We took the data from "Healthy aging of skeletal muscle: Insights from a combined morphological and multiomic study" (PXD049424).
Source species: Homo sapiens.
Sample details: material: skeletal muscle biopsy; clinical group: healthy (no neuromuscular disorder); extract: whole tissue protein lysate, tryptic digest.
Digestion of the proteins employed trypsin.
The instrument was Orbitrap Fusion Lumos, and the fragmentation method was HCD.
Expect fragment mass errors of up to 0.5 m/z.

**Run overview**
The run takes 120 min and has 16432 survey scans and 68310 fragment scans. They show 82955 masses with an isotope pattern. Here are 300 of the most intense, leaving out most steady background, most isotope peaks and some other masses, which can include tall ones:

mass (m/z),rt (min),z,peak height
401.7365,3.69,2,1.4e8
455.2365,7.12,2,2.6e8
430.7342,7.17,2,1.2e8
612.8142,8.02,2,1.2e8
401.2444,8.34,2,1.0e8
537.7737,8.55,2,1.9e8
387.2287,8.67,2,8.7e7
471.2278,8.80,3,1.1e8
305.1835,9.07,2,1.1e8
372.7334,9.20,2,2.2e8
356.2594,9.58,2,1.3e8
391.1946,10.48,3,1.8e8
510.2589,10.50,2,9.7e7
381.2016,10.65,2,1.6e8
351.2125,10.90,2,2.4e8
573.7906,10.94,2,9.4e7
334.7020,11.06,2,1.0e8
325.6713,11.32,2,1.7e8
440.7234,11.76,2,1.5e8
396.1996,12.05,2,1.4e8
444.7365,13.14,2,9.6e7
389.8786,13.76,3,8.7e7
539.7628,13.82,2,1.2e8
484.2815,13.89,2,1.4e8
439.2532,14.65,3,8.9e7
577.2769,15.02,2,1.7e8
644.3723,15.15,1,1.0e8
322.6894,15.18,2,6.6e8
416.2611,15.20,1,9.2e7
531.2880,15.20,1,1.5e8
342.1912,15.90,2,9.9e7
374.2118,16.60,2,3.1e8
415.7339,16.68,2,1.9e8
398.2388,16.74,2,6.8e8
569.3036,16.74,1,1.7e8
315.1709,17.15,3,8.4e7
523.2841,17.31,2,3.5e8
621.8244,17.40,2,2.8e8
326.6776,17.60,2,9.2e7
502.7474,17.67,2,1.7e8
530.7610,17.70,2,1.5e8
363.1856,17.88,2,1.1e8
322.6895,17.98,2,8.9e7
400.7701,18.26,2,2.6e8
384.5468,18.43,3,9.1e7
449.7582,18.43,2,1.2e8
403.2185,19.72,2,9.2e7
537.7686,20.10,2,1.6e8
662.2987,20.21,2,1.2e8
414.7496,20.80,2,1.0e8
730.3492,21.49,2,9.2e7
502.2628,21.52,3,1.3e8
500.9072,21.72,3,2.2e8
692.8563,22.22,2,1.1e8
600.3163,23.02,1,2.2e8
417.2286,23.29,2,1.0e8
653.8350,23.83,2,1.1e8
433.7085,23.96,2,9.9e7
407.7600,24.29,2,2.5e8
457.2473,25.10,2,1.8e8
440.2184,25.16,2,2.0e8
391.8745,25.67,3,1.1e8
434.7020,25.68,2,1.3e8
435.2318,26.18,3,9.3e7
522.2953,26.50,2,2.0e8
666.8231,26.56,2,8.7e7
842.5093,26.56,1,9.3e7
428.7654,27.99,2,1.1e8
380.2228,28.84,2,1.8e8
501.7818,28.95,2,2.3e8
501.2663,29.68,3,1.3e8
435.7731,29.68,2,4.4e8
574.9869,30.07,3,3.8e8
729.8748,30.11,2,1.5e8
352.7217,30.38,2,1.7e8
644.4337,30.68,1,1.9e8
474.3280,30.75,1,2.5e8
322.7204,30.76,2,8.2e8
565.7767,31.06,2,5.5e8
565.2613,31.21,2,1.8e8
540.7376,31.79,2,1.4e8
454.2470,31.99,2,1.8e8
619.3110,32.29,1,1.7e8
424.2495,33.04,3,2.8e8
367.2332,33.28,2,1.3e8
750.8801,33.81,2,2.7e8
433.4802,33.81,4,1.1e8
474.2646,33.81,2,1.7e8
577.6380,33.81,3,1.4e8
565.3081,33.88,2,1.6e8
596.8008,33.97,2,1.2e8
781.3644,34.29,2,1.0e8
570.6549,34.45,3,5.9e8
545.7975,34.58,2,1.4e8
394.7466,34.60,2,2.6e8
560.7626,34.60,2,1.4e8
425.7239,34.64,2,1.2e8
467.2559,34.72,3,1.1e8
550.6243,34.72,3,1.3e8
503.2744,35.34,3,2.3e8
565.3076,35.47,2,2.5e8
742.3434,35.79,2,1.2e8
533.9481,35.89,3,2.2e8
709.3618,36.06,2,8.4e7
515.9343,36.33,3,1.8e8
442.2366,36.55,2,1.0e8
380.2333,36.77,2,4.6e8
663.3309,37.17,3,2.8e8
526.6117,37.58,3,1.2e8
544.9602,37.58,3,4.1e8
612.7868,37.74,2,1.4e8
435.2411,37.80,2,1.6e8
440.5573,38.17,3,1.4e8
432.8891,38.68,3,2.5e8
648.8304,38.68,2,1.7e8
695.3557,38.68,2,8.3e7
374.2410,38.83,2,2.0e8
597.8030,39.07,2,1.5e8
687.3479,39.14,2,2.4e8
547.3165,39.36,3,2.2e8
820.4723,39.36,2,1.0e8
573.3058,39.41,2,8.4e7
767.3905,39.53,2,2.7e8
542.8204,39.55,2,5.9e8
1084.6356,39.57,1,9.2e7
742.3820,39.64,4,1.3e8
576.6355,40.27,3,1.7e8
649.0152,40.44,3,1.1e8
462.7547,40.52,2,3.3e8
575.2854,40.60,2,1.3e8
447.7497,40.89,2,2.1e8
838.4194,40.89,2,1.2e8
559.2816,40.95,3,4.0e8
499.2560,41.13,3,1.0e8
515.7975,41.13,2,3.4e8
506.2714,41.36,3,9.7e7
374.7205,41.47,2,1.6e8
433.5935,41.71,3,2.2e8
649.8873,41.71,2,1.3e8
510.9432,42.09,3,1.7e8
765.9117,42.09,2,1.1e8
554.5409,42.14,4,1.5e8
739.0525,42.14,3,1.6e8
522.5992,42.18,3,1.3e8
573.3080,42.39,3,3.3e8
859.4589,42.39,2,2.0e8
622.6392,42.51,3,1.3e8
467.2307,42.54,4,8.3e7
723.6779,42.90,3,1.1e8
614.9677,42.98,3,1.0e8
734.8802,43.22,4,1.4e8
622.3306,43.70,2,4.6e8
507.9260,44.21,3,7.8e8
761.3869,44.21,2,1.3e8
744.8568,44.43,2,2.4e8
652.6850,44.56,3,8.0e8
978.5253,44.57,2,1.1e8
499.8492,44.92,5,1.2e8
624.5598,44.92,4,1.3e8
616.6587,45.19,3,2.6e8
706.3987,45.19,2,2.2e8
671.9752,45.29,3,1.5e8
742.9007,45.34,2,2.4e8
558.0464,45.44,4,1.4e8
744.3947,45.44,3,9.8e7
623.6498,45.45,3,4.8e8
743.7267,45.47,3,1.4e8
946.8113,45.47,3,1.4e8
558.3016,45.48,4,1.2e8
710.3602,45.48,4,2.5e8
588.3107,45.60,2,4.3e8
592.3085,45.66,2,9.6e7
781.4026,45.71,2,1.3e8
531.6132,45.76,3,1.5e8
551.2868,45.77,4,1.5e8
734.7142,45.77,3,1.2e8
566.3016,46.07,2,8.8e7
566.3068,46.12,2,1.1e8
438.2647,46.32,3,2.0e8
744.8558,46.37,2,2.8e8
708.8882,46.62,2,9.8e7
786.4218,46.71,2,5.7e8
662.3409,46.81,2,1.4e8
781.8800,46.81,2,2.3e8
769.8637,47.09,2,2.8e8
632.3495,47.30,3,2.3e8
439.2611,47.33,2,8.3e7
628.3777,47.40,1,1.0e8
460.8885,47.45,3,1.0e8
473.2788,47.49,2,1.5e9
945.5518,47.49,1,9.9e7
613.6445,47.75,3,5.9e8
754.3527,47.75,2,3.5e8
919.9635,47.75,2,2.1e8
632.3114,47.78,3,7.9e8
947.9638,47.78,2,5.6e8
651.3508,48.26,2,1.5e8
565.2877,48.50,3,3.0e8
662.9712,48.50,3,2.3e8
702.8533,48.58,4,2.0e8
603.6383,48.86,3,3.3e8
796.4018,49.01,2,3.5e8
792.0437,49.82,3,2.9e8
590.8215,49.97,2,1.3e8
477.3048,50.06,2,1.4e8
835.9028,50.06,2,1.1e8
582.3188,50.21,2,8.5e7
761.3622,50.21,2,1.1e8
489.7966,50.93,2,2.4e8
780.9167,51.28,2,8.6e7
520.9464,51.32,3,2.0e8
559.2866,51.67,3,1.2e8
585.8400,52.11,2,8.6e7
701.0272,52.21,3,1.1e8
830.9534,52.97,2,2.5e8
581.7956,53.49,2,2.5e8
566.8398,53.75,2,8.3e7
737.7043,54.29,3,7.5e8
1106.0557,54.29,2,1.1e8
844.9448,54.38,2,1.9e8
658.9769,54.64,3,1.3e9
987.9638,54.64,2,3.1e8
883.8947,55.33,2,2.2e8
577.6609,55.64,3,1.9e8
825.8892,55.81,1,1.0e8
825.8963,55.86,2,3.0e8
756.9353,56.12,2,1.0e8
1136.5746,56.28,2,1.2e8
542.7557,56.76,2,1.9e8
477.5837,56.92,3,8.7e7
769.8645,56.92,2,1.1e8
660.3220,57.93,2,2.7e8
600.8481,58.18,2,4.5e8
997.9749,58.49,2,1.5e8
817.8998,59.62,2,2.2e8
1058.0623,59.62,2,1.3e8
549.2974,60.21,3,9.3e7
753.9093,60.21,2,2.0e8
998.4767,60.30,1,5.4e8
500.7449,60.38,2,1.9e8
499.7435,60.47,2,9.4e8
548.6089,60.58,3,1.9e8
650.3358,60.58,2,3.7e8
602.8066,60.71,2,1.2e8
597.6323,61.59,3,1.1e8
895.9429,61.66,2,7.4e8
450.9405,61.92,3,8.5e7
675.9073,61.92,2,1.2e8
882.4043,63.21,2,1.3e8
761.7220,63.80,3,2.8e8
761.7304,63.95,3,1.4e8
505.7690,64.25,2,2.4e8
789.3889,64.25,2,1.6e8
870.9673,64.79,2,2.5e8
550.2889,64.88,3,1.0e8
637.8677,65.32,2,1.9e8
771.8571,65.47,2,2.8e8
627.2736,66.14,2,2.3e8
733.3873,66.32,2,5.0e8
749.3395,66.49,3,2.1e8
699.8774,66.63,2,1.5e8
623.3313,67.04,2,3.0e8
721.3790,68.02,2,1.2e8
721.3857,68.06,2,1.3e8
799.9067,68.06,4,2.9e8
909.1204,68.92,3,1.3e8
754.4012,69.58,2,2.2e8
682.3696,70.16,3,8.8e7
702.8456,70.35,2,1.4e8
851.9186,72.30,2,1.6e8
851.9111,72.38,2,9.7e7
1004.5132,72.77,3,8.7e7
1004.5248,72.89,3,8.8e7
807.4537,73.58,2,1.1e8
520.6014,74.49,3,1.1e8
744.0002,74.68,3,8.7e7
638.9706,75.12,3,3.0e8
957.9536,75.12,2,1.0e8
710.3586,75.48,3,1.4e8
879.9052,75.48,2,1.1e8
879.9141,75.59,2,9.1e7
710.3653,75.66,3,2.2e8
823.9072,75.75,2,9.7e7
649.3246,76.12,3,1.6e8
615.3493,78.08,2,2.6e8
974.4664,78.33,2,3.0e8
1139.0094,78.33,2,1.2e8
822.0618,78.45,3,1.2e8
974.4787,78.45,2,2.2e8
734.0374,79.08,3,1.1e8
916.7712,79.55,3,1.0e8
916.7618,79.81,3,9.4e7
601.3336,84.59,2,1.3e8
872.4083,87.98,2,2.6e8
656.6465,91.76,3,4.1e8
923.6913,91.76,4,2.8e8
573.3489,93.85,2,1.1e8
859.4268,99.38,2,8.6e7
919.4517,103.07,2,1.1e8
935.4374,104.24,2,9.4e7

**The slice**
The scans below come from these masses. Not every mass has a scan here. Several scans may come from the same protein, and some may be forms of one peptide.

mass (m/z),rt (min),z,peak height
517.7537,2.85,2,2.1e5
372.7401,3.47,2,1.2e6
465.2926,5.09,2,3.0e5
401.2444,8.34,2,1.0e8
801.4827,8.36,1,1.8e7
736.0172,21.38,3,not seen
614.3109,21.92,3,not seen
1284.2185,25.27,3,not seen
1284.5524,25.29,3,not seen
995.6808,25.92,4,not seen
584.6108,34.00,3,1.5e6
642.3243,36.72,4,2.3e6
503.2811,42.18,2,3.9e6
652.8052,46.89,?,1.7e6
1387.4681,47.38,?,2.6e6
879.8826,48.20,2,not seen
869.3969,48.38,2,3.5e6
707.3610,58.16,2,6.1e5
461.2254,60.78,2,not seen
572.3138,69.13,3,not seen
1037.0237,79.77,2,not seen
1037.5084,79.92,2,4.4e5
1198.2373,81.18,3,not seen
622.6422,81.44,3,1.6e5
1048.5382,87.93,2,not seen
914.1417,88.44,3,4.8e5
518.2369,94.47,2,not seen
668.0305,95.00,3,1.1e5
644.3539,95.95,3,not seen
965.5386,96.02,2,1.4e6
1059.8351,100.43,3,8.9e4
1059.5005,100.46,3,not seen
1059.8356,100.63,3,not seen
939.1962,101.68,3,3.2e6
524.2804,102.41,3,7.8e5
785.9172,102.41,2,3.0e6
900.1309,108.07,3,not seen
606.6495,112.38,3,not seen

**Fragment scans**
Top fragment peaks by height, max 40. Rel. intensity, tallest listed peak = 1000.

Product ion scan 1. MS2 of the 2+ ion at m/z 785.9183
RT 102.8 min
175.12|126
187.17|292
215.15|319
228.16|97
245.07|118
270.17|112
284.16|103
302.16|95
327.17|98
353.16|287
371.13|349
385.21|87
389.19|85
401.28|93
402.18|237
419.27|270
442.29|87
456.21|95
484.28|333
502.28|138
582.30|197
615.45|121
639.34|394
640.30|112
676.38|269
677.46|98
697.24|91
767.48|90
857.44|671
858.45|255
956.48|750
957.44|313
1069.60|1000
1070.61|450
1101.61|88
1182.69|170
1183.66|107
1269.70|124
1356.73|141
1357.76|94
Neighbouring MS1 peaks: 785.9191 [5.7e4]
Ions assigned:
175.12,y1
419.27,y3
582.30,y4
639.34,y5
857.44,y7
956.48,y8
1069.60,y9
1182.69,y10
1269.70,y11
1356.73,y12
215.15,b2
302.16,b3
389.19,b4
502.28,b5
615.45,b6
401.28,y3-H2O
402.18,y3-NH3
284.16,b3-H2O
371.13,b4-H2O
484.28,b5-H2O
767.48,b8-H2O
187.17,a2
640.30,y5 M+1
858.45,y7 M+1
957.44,y8 M+1
1070.61,y9 M+1
1183.66,y10 M+1
1357.76,y12 M+1
Call: DVSSIIVAFGYPFR - 99%
From: Synaptophysin-like protein 2 (SYPL2, Q5VXT5)

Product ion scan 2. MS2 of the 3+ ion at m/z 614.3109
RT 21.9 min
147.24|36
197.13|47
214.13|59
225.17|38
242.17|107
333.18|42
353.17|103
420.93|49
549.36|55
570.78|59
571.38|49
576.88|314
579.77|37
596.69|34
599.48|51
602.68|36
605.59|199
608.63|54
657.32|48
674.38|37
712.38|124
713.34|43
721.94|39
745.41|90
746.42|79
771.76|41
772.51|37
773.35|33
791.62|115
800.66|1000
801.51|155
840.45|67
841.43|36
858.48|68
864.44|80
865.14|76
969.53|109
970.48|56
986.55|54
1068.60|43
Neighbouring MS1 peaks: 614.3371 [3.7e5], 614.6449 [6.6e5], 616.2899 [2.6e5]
Ions assigned:
147.24,y1
333.18,y3
549.36,y5
712.38,y6
840.45,y7
420.93,y7 2+
969.53,y8
1068.60,y9
599.48,y10 2+
800.66,y14 2+
864.44,y15 2+
576.88,y15 3+
242.17,b2
791.62,y14-H2O 2+
225.17,b2-NH3
214.13,a2
745.41,a7
713.34,y6 M+1
841.43,y7 M+1
970.48,y8 M+1
Call: LKGTEDEVEKYSESVK - 99%
From: Tropomyosin beta chain (TPM2, P07951)

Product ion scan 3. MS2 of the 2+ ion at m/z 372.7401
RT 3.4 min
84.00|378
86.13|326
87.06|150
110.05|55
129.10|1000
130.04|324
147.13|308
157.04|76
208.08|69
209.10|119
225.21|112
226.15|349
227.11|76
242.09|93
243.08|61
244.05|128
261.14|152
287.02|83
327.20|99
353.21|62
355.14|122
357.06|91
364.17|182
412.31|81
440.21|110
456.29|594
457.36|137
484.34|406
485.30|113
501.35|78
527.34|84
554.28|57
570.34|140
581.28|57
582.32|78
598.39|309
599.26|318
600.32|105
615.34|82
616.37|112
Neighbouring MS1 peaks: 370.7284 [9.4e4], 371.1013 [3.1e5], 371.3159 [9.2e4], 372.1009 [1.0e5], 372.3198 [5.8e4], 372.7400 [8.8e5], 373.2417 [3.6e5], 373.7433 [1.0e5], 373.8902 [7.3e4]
Ions assigned: no ion series assigned
Call: no peptide assigned

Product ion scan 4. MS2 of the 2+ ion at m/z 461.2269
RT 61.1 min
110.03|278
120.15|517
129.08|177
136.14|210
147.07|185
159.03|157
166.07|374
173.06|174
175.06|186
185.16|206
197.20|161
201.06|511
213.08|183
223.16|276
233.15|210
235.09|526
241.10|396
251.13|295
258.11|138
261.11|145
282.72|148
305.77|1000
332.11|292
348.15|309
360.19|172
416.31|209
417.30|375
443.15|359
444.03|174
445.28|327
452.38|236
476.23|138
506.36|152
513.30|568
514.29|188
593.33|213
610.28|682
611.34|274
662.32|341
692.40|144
Ions assigned: no ion series assigned
Call: no confident match

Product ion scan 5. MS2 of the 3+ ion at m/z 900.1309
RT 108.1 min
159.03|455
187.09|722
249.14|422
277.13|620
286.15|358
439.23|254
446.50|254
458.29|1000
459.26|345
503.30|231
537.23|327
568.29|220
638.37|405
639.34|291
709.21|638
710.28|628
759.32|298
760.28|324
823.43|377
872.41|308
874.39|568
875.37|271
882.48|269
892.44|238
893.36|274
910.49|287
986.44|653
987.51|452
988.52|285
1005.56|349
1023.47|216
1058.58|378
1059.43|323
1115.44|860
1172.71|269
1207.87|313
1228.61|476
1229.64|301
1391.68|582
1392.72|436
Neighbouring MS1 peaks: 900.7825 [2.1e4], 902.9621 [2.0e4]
Ions assigned:
458.29,y4
759.32,y7
874.39,y8
987.51,y9
1058.58,y10
277.13,b2
503.30,b4-H2O
249.14,a2
459.26,y4 M+1
875.37,y8 M+1
988.52,y9 M+1
1059.43,y10 M+1
Call: YLMIEEYLTKELLALDSVDPEGR via the M+1 peak - 90%
From: BAG family molecular chaperone regulator 3 (BAG3, O95817)

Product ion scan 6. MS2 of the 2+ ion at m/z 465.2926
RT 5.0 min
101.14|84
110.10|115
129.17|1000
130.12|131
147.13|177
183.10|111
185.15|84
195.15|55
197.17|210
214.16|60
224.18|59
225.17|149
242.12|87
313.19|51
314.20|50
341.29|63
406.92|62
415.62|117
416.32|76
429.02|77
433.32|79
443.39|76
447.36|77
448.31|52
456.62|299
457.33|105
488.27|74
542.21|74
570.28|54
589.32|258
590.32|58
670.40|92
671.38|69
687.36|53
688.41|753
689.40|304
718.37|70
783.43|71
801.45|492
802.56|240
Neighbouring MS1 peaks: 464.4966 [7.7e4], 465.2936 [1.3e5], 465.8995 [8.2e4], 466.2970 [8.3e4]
Ions assigned:
147.13,y1
488.27,y4
589.32,y5
688.41,y6
801.45,y7
242.12,b2
341.29,b3
670.40,b6
129.17,y1-H2O
224.18,b2-H2O
225.17,b2-NH3
101.14,a1
214.16,a2
313.19,a3
456.62,p-H2O 2+
590.32,y5 M+1
689.40,y6 M+1
802.56,y7 M+1
Call: KIVTNNLK - 99%
From: Tropomyosin beta chain (TPM2, P07951)

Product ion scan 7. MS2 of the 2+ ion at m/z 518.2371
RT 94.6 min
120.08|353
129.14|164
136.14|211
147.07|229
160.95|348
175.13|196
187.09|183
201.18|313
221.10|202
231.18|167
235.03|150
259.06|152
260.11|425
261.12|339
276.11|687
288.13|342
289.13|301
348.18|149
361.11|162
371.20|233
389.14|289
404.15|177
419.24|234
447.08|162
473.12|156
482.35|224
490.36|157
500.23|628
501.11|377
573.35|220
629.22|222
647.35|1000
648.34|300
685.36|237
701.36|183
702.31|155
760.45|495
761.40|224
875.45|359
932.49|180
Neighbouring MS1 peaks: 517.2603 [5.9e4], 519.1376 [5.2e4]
Ions assigned:
147.07,y1
260.11,y2
647.35,y5
760.45,y6
875.45,y7
932.49,y8
160.95,b2
276.11,b3
389.14,b4
129.14,y1-H2O
500.23,b5-H2O
629.22,b6-H2O
361.11,a4
371.20,y3-H2O or b4-H2O
648.34,y5 M+1
761.40,y6 M+1
Call: CGDLEEELK - 90%
From: Tropomyosin beta chain (TPM2, P07951) (or a close relative)

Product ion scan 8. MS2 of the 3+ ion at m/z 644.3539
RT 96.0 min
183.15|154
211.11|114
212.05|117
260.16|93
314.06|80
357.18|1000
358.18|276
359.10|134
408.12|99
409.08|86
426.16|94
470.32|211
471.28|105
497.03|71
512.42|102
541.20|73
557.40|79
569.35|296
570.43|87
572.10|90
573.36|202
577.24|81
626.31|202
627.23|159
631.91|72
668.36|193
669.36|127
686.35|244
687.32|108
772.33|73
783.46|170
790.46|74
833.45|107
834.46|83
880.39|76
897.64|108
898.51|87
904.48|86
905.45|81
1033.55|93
Ions assigned:
260.16,y2
357.18,y3
470.32,y4
569.35,y5
783.46,y7
212.05,b2
426.16,b4
573.36,b5
686.35,b6
833.45,b7
904.48,b8
1033.55,b9
880.39,y8-H2O
668.36,y6 or b6-H2O
358.18,y3 M+1
570.43,y5 M+1
687.32,b6 M+1
Call: NPTLFIFAEN(+0.98)DVVIPLK - 90%; or NPTLFIFAENDVVIPLK via the M+1 peak - 5%
The extra dalton could be deamidation or an isotope peak.
From: Carboxymethylenebutenolidase homolog (CMBL, Q96DG6)

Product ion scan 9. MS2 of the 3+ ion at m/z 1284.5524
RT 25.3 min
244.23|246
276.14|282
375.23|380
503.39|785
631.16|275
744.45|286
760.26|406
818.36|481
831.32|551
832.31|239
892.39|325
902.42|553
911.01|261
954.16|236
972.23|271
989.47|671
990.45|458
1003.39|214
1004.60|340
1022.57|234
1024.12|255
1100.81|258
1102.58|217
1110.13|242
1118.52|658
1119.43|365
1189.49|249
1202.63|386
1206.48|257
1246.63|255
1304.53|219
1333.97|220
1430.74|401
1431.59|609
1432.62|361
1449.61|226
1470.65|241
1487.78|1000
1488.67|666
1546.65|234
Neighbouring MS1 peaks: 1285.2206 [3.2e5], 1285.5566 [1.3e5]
Ions assigned:
276.14,y2
375.23,y3
503.39,y5
631.16,y6
760.26,y7
831.32,y8
902.42,y9
989.47,y10
1118.52,y11
1246.63,y12
1430.74,y14
1487.78,y15
744.45,y15 2+
1022.57,y20 2+
1206.48,b11
1449.61,b13
1431.59,b26 2+
818.36,b7-H2O
1003.39,b9-H2O
1189.49,b11-NH3
1304.53,b12-NH3
1470.65,y15-NH3 or y28-H2O 2+
832.31,y8 M+1
990.45,y10 M+1
1119.43,y11 M+1
1488.67,y15 M+1
Call: ETPWHGQGQGQDQDQDQDQGQGPSQESAAEQGAVEK via the M+1 peak - 85%
From: Synaptophysin-like protein 2 (SYPL2, Q5VXT5)

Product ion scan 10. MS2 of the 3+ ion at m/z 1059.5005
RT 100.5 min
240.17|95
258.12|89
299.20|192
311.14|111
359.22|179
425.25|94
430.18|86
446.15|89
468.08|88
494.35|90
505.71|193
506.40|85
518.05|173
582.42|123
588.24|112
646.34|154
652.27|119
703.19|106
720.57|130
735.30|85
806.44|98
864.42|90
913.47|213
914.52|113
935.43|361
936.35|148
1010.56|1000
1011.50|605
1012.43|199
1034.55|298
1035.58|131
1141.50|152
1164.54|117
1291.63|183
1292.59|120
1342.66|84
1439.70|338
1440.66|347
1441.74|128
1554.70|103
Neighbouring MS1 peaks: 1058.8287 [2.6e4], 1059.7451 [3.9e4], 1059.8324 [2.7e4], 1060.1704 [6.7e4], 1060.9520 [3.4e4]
Ions assigned:
359.22,y3
446.15,y4
646.34,y6
913.47,y9
1010.56,y10
505.71,y10 2+
1141.50,y11
1342.66,y13
1439.70,y14
720.57,y14 2+
1554.70,y15
311.14,b3
425.25,b4
588.24,b5
735.30,b6
806.44,b7
935.43,b8
1034.55,b9
582.42,b10 2+
1291.63,b11
914.52,y9 M+1
936.35,b8 M+1
1011.50,y10 M+1
1035.58,b9 M+1
1292.59,b11 M+1
1440.66,y14 M+1
Call: NPVNYFAEVEQIAFDPSNMPPGIEASPDK - 99%
From: Catalase (CAT, P04040)

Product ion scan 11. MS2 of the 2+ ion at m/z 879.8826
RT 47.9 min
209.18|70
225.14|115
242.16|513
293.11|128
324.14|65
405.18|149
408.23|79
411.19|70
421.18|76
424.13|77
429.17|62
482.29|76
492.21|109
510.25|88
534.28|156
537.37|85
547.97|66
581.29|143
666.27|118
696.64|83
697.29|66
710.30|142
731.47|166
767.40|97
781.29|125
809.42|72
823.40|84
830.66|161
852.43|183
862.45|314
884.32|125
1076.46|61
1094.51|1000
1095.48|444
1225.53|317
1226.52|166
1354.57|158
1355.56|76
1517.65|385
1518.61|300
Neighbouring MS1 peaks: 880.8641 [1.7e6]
Ions assigned:
408.23,y4
537.37,y5
666.27,y6
781.29,y7
884.32,y8
1094.51,y10
547.97,y10 2+
1225.53,y11
1354.57,y12
1517.65,y13
823.40,y14 2+
242.16,b2
405.18,b3
534.28,b4
225.14,b2-NH3
1095.48,y10 M+1
1226.52,y11 M+1
1355.56,y12 M+1
1518.61,y13 M+1
Call: IQYEMPLCDEESSSK - 90%
From: Synaptophysin-like protein 2 (SYPL2, Q5VXT5)

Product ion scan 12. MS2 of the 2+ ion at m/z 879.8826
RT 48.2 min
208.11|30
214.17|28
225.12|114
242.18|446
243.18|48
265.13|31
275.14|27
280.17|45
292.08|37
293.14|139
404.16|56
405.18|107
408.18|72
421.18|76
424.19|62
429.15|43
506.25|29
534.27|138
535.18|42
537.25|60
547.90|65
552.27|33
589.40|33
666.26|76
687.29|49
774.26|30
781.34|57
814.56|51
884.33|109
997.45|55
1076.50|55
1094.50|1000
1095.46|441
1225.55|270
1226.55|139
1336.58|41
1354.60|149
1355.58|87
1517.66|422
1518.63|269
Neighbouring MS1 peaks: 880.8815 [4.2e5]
Same precursor as scan 11 and at about the same time. The peaks in common include scan 11's y6, y7, y8, y10, y10 2+, y11, y12 and y13.
Ions assigned:
408.18,y4
537.25,y5
666.26,y6
781.34,y7
884.33,y8
997.45,y9
1094.50,y10
547.90,y10 2+
1225.55,y11
1354.60,y12
1517.66,y13
242.18,b2
405.18,b3
534.27,b4
1336.58,y12-H2O
225.12,b2-NH3
214.17,a2
506.25,a4
535.18,b4 M+1
1095.46,y10 M+1
1226.55,y11 M+1
1355.58,y12 M+1
1518.63,y13 M+1
Call: IQYEMPLCDEESSSK - 90%
From: Synaptophysin-like protein 2 (SYPL2, Q5VXT5)

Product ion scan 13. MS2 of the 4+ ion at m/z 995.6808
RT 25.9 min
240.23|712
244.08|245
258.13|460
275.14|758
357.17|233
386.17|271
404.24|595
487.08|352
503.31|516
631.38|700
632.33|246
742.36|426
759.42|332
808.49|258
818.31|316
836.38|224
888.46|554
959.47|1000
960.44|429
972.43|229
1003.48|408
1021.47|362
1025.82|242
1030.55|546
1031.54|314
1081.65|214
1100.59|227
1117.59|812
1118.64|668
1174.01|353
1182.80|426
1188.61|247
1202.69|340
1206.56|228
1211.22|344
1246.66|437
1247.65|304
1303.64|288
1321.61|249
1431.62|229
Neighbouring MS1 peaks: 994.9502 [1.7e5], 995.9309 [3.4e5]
Ions assigned:
275.14,y2
404.24,y3
503.31,y4
631.38,y6
759.42,y7
888.46,y8
959.47,y9
1030.55,y10
1117.59,y11
1246.66,y12
836.38,b7
1021.47,b9
1206.56,b11
1321.61,b12
1025.82,b18 2+
1182.80,b21 2+
1211.22,b22 2+
386.17,y3-H2O
742.36,y7-NH3
1100.59,y11-NH3
1003.48,b9-H2O
1188.61,b11-H2O
808.49,y16 2+ or a7
1431.62,b26 2+ or b13-H2O
632.33,y6 M+1
960.44,y9 M+1
1031.54,y10 M+1
1247.65,y12 M+1
Call: ETPWHGQGQGQDQDQDQDQGQGPSQESAAEQGAVEKQ via the M+1 peak - 95%
From: Synaptophysin-like protein 2 (SYPL2, Q5VXT5)

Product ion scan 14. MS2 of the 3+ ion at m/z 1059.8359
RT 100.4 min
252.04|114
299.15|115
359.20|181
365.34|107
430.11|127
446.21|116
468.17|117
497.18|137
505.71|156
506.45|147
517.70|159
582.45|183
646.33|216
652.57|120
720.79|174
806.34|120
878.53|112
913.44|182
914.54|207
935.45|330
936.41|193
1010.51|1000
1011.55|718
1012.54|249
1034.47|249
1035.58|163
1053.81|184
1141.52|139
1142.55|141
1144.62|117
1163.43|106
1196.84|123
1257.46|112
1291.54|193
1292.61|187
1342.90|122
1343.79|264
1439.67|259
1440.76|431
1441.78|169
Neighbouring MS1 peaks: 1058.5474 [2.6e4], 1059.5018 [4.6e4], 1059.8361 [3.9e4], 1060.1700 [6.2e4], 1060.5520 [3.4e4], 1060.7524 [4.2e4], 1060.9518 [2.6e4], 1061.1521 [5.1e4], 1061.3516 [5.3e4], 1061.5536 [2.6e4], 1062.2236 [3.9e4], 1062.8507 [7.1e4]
Ions assigned:
359.20,y3
446.21,y4
646.33,y6
913.44,y9
1010.51,y10
505.71,y10 2+
1141.52,y11
1439.67,y14
720.79,y14 2+
806.34,b7
935.45,b8
468.17,b8 2+
1034.47,b9
517.70,b9 2+
1163.43,b10
582.45,b10 2+
1291.54,b11
1053.81,p-H2O 3+
936.41,b8 M+1
1011.55,y10 M+1
1035.58,b9 M+1
1292.61,b11 M+1
Call: NPVNYFAEVEQIAFDPSNMPPGIEASPDK via the M+1 peak - 80%; or NPVNYFAEVEQIAFDPSN(+0.98)MPPGIEASPDK - 10%
The extra dalton could be deamidation or an isotope peak.
From: Catalase (CAT, P04040)

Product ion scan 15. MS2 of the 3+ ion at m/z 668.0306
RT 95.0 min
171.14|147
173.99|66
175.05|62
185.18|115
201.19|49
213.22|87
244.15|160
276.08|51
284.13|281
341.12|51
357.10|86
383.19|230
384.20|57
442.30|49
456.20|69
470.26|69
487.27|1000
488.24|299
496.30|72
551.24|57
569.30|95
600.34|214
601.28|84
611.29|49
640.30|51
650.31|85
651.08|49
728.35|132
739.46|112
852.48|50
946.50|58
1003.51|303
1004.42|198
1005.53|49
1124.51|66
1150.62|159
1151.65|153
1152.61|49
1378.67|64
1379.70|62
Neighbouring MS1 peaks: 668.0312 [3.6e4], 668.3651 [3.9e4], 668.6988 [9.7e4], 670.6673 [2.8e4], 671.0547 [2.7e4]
Ions assigned:
276.08,y2
487.27,y4
244.15,y4 2+
600.34,y5
728.35,y6
946.50,y7
1003.51,y8
1150.62,y9
1378.67,y11
171.14,b2
284.13,b3
383.19,b4
496.30,b5
739.46,b7
852.48,b8
470.26,y4-NH3
384.20,b4 M+1
488.24,y4 M+1
601.28,y5 M+1
1004.42,y8 M+1
1379.70,y11 M+1
Call: AVIVIQDIFGW(+31.99)QLPNTR - 90%
From: Carboxymethylenebutenolidase homolog (CMBL, Q96DG6)

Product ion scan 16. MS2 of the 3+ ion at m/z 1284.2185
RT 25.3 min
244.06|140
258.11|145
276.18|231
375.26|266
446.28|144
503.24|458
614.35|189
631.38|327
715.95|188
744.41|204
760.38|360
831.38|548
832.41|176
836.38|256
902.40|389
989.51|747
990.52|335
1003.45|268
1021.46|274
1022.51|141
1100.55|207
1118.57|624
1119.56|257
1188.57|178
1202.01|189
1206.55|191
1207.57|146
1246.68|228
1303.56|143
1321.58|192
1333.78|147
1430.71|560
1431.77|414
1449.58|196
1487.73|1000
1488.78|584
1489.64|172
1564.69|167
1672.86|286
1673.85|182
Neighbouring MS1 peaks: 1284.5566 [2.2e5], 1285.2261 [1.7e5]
Ions assigned:
276.18,y2
375.26,y3
446.28,y4
503.24,y5
631.38,y6
760.38,y7
831.38,y8
902.40,y9
989.51,y10
1118.57,y11
1246.68,y12
1333.78,y13
1430.71,y14
715.95,y14 2+
1487.73,y15
744.41,y15 2+
1672.86,y17
836.38,b7
1021.46,b9
1206.55,b11
1321.58,b12
1449.58,b13
1564.69,b14
614.35,y6-NH3
1100.55,y11-H2O
1003.45,b9-H2O
1188.57,b11-H2O
258.11,y2-H2O or b4 2+
1202.01,y23 2+ or b22-H2O 2+
832.41,y8 M+1
990.52,y10 M+1
1119.56,y11 M+1
1207.57,b11 M+1
1488.78,y15 M+1
1673.85,y17 M+1
Call: ETPWHGQGQGQDQDQDQDQGQGPSQESAAEQGAVEK - 99%
From: Synaptophysin-like protein 2 (SYPL2, Q5VXT5)

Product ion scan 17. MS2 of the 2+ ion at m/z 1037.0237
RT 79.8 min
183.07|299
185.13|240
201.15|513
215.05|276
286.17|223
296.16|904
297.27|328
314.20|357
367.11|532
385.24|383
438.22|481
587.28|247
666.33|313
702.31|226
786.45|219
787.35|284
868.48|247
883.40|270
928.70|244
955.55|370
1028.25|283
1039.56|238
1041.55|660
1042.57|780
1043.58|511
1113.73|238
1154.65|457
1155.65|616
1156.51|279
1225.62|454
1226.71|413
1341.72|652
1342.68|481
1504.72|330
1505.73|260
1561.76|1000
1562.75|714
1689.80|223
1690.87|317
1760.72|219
Ions assigned:
367.11,y3
438.22,y4
1041.55,y10
1154.65,y11
1225.62,y12
201.15,b2
314.20,b3
385.24,b4
183.07,b2-H2O
296.16,b3-H2O
1504.72,b15-H2O
1689.80,b17-NH3
286.17,a3
1028.25,p-H2O 2+
1226.71,y12 M+1
Call: VTIAQGYDALSSMANIAGYK - 90%
From: NAD(P) transhydrogenase, mitochondrial (NNT, Q13423)

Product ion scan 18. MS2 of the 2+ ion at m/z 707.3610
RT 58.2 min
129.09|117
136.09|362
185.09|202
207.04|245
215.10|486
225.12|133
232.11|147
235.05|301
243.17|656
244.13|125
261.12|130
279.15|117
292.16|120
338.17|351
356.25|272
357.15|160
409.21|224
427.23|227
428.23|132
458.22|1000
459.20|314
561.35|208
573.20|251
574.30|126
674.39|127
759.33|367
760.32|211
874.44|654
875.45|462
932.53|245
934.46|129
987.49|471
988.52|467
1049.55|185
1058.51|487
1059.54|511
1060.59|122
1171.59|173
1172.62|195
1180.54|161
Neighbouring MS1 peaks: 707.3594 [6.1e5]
Ions assigned:
232.11,y2
458.22,y4
573.20,y5
759.33,y7
874.44,y8
987.49,y9
1058.51,y10
1171.59,y11
243.17,b2
356.25,b3
427.23,b4
225.12,b2-H2O
338.17,b3-H2O
409.21,b4-H2O
215.10,a2
459.20,y4 M+1
574.30,y5 M+1
760.32,y7 M+1
875.45,y8 M+1
Call: ELLALDSVDPEGR - 90%
From: BAG family molecular chaperone regulator 3 (BAG3, O95817)

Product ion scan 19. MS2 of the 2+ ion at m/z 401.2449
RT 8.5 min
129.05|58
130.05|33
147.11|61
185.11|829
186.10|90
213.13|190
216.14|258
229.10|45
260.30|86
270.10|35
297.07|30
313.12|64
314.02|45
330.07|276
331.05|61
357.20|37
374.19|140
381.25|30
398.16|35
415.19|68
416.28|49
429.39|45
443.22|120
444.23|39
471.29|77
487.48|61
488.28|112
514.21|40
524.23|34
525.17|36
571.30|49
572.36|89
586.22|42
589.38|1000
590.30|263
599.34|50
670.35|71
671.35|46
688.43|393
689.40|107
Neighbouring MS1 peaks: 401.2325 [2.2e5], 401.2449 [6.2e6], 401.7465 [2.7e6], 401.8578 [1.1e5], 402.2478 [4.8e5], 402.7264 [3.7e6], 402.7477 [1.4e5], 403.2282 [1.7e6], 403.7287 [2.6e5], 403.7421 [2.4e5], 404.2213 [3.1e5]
Against scan 6, the neutral mass is about 128.10 Da lighter. The peaks in common include that scan's y1, y4, y5 and y6. Moved by the same mass: that scan's b3 to 213.13 (b2 here).
Ions assigned:
147.11,y1
260.30,y2
374.19,y3
488.28,y4
589.38,y5
688.43,y6
213.13,b2
129.05,y1-H2O
357.20,y3-NH3
471.29,y4-NH3
571.30,y5-H2O
572.36,y5-NH3
670.35,y6-H2O
524.23,b5-H2O
525.17,b5-NH3
185.11,a2
590.30,y5 M+1
689.40,y6 M+1
Call: IVTNNLK - 99%
From: Tropomyosin beta chain (TPM2, P07951)

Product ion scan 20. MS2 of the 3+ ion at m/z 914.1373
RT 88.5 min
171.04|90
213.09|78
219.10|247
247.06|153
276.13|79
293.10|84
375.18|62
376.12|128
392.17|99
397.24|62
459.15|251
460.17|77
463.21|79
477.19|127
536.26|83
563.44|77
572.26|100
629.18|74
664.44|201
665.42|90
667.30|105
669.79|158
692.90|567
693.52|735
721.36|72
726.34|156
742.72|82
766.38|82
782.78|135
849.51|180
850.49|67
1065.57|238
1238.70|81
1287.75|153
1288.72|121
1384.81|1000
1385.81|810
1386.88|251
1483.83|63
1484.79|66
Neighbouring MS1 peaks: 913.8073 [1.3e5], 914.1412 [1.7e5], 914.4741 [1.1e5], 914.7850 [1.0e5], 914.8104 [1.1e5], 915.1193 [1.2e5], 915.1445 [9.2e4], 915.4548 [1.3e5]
Ions assigned:
397.24,y3
664.44,y6
849.51,y8
1287.75,y12
1384.81,y13
692.90,y13 2+
1483.83,y14
742.72,y14 2+
247.06,b2
376.12,b3
477.19,b4
459.15,b4-H2O
572.26,b5-H2O
629.18,b6-H2O
219.10,a2
669.79,b12-H2O 2+ or b12-NH3 2+
766.38,a7 or b14-H2O 2+
460.17,b4-H2O M+1
665.42,y6 M+1
850.49,y8 M+1
1288.72,y12 M+1
1385.81,y13 M+1
1484.79,y14 M+1
Call: DMETIGFAVYEVPPELVGQPAVHLK via the M+1 peak - 75%; or DMETIGFAVYEVPPELVGQ(+0.98)PAVHLK - 5%
The extra dalton could be deamidation or an isotope peak.
From: Calpain-1 catalytic subunit (CAPN1, P07384), if the peptide is right

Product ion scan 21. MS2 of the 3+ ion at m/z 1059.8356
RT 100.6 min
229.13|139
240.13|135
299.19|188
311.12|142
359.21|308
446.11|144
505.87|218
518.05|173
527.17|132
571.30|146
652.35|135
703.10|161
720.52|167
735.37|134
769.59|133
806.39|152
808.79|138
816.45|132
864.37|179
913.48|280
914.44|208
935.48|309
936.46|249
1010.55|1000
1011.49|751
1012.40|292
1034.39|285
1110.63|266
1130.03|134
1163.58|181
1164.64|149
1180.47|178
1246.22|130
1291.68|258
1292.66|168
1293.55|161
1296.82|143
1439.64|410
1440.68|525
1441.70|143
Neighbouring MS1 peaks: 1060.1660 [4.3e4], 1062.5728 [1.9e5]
Ions assigned:
359.21,y3
446.11,y4
816.45,y8
913.48,y9
1010.55,y10
505.87,y10 2+
1439.64,y14
720.52,y14 2+
311.12,b3
735.37,b6
806.39,b7
935.48,b8
1034.39,b9
1163.58,b10
1291.68,b11
703.10,b12 2+
571.30,b5-NH3 or y11 2+
914.44,y9 M+1
1011.49,y10 M+1
1164.64,b10 M+1
1292.66,b11 M+1
Call: NPVNYFAEVEQIAFDPSNMPPGIEASPDK via the M+1 peak - 90%
From: Catalase (CAT, P04040)

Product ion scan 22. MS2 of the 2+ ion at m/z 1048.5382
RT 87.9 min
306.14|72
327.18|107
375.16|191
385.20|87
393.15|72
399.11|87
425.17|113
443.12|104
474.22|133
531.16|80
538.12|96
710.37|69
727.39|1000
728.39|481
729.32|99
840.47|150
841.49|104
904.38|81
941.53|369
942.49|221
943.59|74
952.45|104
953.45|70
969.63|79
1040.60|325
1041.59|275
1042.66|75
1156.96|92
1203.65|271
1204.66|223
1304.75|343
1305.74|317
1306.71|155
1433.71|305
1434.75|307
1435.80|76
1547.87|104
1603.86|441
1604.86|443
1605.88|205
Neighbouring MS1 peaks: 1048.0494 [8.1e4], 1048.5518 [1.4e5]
Ions assigned:
385.20,y3
841.49,y7
942.49,y8
1041.59,y9
1204.66,y10
1305.74,y11
1434.75,y12
1547.87,y13
1604.86,y14
969.63,y17 2+
306.14,b3
393.15,b4
710.37,y6-H2O
375.16,b4-H2O
474.22,b5-H2O
531.16,b6-H2O
943.59,y8 M+1
1042.66,y9 M+1
1306.71,y11 M+1
1435.80,y12 M+1
1605.88,y14 M+1
Call: SAFSVGLETYVTIPN(+0.98)MPIR - 60%
From: Adiponectin (ADIPOQ, Q15848), if the peptide is right

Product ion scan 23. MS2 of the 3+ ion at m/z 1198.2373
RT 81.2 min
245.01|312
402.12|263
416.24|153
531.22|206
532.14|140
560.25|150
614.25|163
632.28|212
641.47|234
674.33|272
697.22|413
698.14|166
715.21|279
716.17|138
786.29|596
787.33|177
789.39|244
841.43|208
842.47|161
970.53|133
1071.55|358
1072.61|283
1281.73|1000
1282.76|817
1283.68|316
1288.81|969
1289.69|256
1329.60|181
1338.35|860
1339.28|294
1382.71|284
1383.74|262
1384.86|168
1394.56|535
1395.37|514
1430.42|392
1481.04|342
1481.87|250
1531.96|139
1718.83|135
Ions assigned: no ion series assigned
Call: no reliable match

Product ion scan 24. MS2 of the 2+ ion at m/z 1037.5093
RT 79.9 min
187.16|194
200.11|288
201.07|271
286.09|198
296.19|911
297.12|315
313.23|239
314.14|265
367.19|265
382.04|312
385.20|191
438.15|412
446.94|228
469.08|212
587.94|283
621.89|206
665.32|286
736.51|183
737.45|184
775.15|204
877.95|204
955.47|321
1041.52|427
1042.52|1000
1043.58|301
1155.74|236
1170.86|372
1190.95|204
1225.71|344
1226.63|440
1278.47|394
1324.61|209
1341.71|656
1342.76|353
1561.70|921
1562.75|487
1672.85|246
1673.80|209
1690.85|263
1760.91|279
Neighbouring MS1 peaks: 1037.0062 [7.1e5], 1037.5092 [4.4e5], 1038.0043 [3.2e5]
Ions assigned:
438.15,y4
737.45,y7
955.47,y9
1042.52,y10
1155.74,y11
1226.63,y12
1341.71,y13
1561.70,y15
1760.91,y17
314.14,b3
385.20,b4
1324.61,y13-NH3
1672.85,y16-NH3
296.19,b3-H2O
1690.85,b17-NH3
286.09,a3
367.19,y3 or b4-H2O
1043.58,y10 M+1
1342.76,y13 M+1
1562.75,y15 M+1
1673.80,y16-NH3 M+1
Call: VTIAQGYDALSSMAN(+0.98)IAGYK - 45%
From: NAD(P) transhydrogenase, mitochondrial (NNT, Q13423), if the peptide is right

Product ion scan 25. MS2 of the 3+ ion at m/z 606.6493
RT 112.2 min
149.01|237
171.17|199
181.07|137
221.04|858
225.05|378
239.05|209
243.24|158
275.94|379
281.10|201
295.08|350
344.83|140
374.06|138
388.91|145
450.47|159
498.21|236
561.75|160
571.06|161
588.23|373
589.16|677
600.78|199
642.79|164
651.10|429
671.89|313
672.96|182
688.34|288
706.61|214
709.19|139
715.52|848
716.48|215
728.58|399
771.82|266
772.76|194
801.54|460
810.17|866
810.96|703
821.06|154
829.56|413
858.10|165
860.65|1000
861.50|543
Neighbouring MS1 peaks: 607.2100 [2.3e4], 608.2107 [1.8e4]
Relative to scan 6, the neutral mass is about 888.36 Da heavier. Shared peaks include scan 6's y5, y6 and y7.
Ions assigned:
374.06,y3
589.16,y5
295.08,y5 2+
688.34,y6
344.83,y6 2+
801.54,y7
651.10,y11 2+
715.52,y12 2+
771.82,y13 2+
829.56,y14 2+
858.10,y15 2+
275.94,b3
388.91,b4 or b7 2+
600.78,p-H2O 3+
Call: CGDLEEELKIVTNNLK - 90%
From: Tropomyosin beta chain (TPM2, P07951)

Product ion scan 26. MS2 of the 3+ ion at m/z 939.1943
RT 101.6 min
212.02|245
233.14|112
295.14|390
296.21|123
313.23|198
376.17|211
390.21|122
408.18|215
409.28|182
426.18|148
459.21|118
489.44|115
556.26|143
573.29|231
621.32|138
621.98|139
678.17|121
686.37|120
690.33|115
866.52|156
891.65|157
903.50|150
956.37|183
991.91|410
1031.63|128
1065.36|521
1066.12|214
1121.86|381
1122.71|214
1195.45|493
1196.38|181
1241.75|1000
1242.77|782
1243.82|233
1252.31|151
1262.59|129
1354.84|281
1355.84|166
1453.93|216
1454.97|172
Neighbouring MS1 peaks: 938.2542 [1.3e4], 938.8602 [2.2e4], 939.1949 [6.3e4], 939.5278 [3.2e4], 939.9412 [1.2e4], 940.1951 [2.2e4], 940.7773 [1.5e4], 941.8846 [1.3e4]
Ions assigned:
376.17,y3
489.44,y4
903.50,y8
1031.63,y9
1241.75,y11
621.32,y11 2+
1354.84,y12
678.17,y12 2+
1453.93,y13
891.65,y16 2+
991.91,y18 2+
1065.36,y19 2+
1121.86,y20 2+
1195.45,y21 2+
212.02,b2
313.23,b3
426.18,b4
573.29,b5
686.37,b6
1262.59,b11
295.14,b3-H2O
408.18,b4-H2O
556.26,b5-NH3
956.37,y17 2+ or b17 2+
1242.77,y11 M+1
1355.84,y12 M+1
1454.97,y13 M+1
Call: NPTLFIFAENDVVIPLKDVSLLTQK via the M+1 peak - 85%
From: Carboxymethylenebutenolidase homolog (CMBL, Q96DG6)

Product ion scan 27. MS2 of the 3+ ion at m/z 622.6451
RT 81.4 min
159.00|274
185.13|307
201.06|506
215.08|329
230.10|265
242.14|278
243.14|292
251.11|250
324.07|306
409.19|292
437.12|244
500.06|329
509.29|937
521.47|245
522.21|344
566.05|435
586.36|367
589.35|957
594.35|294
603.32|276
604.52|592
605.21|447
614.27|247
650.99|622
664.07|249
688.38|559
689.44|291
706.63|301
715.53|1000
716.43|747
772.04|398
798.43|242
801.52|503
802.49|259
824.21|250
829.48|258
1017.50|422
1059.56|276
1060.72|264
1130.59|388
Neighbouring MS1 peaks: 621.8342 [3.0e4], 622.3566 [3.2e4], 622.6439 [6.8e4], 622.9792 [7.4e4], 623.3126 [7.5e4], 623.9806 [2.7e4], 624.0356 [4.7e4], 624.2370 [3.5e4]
Ions assigned:
589.35,y5
688.38,y6
801.52,y7
522.21,y9 2+
586.36,y10 2+
650.99,y11 2+
715.53,y12 2+
772.04,y13 2+
829.48,y14 2+
324.07,b3
437.12,b4
566.05,b5
824.21,b7
242.14,y2-H2O
243.14,y2-NH3
409.19,a4
689.44,y6 M+1
802.49,y7 M+1
Call: C[+47.9847]GDLEEELKIVTNNLK - 40%
From: Tropomyosin beta chain (TPM2, P07951), if the peptide is right

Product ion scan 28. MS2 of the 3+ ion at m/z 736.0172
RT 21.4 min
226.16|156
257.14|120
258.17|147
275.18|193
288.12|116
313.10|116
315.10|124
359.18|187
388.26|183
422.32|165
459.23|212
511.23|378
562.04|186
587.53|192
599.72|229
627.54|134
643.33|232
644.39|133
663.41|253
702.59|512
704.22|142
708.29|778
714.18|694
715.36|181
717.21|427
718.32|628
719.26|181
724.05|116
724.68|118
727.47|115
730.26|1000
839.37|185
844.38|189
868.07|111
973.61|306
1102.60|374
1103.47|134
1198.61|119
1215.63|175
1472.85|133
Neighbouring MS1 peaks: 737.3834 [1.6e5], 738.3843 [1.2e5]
Ions assigned: no ion series assigned
Call: no reliable match

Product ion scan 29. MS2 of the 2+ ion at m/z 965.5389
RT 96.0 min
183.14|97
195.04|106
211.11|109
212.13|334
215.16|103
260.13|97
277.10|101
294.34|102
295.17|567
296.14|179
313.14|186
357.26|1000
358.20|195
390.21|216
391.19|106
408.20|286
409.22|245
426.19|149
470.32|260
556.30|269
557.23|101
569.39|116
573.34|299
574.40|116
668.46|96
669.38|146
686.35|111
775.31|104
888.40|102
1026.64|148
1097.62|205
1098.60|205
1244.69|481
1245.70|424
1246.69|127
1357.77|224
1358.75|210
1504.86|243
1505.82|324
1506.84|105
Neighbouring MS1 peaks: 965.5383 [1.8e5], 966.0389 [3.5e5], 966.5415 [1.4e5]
Against scan 8, the neutral mass is about 0.98 Da lighter. Recurring here: that scan's b2, b4, b5, b6, y2, y3, y4 and y5.
Ions assigned:
260.13,y2
357.26,y3
470.32,y4
569.39,y5
668.46,y6
1026.64,y9
1097.62,y10
1244.69,y11
1357.77,y12
1504.86,y13
212.13,b2
313.14,b3
426.19,b4
573.34,b5
686.35,b6
195.04,b2-NH3
295.17,b3-H2O
408.20,b4-H2O
556.30,b5-NH3
669.38,b6-NH3
358.20,y3 M+1
557.23,b5-NH3 M+1
574.40,b5 M+1
1245.70,y11 M+1
1358.75,y12 M+1
Call: NPTLFIFAENDVVIPLK - 99%
From: Carboxymethylenebutenolidase homolog (CMBL, Q96DG6)

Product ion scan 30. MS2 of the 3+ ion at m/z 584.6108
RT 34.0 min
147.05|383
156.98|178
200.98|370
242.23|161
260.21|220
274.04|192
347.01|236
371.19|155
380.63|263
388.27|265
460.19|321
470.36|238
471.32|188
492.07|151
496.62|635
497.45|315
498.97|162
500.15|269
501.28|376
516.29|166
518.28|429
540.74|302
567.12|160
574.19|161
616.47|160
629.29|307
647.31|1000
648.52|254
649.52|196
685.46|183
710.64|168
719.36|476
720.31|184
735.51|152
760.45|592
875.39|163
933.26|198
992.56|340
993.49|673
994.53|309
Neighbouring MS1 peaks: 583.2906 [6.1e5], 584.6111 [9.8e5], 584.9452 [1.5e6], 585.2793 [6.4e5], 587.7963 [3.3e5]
Ions assigned:
147.05,y1
260.21,y2
518.28,y4
647.31,y5
760.45,y6
380.63,y6 2+
200.98,b2
371.19,b4
500.15,b5
242.23,y2-H2O
501.28,y4-NH3
629.29,y5-H2O
875.39,y7 or b9
Call: AEVAESKCGDLEEELK via the M+2 peak - 90%
From: Tropomyosin beta chain (TPM2, P07951)

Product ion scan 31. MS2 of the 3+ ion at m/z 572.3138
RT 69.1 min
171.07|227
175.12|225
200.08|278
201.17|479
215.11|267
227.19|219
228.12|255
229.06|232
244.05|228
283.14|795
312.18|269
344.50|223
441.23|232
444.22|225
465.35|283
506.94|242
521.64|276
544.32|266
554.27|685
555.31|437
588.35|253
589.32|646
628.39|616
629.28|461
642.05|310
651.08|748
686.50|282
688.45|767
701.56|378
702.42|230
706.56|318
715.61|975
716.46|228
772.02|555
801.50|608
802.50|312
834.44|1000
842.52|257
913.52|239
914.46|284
Against scan 25, this peptide measures about 103.01 Da lighter. Recurring here: that scan's y5, y6, y7, y11 2+, y12 2+ and y13 2+.
Ions assigned:
589.32,y5
688.45,y6
801.50,y7
465.35,y8 2+
651.08,y11 2+
715.61,y12 2+
772.02,y13 2+
544.32,b5
914.46,b8
802.50,y7 M+1
Call: GDLEEELKIVTNNLK - 99%
From: Tropomyosin beta chain (TPM2, P07951)

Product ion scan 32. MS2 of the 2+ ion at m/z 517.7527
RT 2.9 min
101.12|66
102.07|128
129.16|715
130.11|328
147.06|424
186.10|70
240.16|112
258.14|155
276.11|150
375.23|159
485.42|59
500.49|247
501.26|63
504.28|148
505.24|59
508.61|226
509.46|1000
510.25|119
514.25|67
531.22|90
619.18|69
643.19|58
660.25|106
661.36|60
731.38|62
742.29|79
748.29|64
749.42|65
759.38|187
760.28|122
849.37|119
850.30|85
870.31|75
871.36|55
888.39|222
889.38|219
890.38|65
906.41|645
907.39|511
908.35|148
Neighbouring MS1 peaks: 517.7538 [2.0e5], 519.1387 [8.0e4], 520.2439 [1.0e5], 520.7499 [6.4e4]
Ions assigned:
147.06,y1
276.11,y2
375.23,y3
504.28,y4
619.18,y5
748.29,y6
849.37,y7
906.41,y8
186.10,b2
531.22,b5
660.25,b6
759.38,b7
888.39,b8
129.16,y1-H2O
258.14,y2-H2O
514.25,b5-NH3
643.19,b6-NH3
742.29,b7-NH3
870.31,b8-H2O
101.12,a1
508.61,p-H2O 2+
505.24,y4 M+1
661.36,b6 M+1
Call: KGTEDEVEK - 99%
From: Tropomyosin beta chain (TPM2, P07951)

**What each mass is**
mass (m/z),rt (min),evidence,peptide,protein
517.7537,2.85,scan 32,KGTEDEVEK,TPM2
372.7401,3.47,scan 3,unlabelled,-
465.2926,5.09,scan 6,KIVTNNLK,TPM2
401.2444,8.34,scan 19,IVTNNLK,TPM2
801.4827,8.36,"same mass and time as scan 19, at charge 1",IVTNNLK,TPM2
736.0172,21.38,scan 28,unlabelled,-
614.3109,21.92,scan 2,LKGTEDEVEKYSESVK,TPM2
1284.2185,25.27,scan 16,ETPWHGQGQGQDQDQDQDQGQGPSQESAAEQGAVEK,SYPL2
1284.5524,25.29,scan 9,ETPWHGQGQGQDQDQDQDQGQGPSQESAAEQGAVEK via the M+1 peak,SYPL2
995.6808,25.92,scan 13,ETPWHGQGQGQDQDQDQDQGQGPSQESAAEQGAVEKQ via the M+1 peak,SYPL2
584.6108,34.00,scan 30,AEVAESKCGDLEEELK via the M+2 peak,TPM2
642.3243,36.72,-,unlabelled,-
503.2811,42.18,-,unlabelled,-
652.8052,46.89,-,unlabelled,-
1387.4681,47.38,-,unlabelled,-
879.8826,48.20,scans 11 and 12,IQYEMPLCDEESSSK,SYPL2
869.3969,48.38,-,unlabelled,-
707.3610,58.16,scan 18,ELLALDSVDPEGR,BAG3
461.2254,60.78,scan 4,unlabelled,-
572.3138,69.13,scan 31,GDLEEELKIVTNNLK,TPM2
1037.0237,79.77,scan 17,VTIAQGYDALSSMANIAGYK,NNT
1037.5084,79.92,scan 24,VTIAQGYDALSSMAN(+0.98)IAGYK (only a guess),"NNT, if the peptide is right"
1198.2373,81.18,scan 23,unlabelled,-
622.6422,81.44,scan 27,C[+47.9847]GDLEEELKIVTNNLK (only a guess),"TPM2, if the peptide is right"
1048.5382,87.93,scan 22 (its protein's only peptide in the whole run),SAFSVGLETYVTIPN(+0.98)MPIR (uncertain),"ADIPOQ, if the peptide is right (rests on one peptide)"
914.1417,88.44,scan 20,DMETIGFAVYEVPPELVGQPAVHLK via the M+1 peak (uncertain),"CAPN1, if the peptide is right"
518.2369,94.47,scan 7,CGDLEEELK,TPM2 (or a close relative)
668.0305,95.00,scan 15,AVIVIQDIFGW(+31.99)QLPNTR,CMBL
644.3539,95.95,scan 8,NPTLFIFAEN(+0.98)DVVIPLK,CMBL
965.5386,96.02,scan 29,NPTLFIFAENDVVIPLK,CMBL
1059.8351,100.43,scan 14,NPVNYFAEVEQIAFDPSNMPPGIEASPDK via the M+1 peak (uncertain),CAT
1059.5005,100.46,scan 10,NPVNYFAEVEQIAFDPSNMPPGIEASPDK,CAT
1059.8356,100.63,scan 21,NPVNYFAEVEQIAFDPSNMPPGIEASPDK via the M+1 peak,CAT
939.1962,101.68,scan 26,NPTLFIFAENDVVIPLKDVSLLTQK via the M+1 peak,CMBL
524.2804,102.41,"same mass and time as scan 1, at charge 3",DVSSIIVAFGYPFR,SYPL2
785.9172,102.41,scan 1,DVSSIIVAFGYPFR,SYPL2
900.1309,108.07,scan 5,YLMIEEYLTKELLALDSVDPEGR via the M+1 peak,BAG3
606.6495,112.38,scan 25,CGDLEEELKIVTNNLK,TPM2

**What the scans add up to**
- Scans 1, 9, 11, 12, 13 and 16: 4 peptides of Synaptophysin-like protein 2 (SYPL2, Q5VXT5). These scans cover residues 72-85, 89-103 and 236-272 of its 272 residues.
- Scans 2, 6, 7, 19, 25, 30, 31 and 32: 8 peptides of Tropomyosin beta chain (TPM2, P07951). These scans cover residues 50-65 and 183-205 of its 284 residues. 1 of the peptides could also come from a close relative. Scan 27 may belong here too.
- Scans 5 and 18: 2 peptides of BAG family molecular chaperone regulator 3 (BAG3, O95817). These scans cover residues 451-473 of its 575 residues.
- Scans 8, 15, 26 and 29: 3 peptides of Carboxymethylenebutenolidase homolog (CMBL, Q96DG6). These scans cover residues 44-60 and 169-193 of its 245 residues.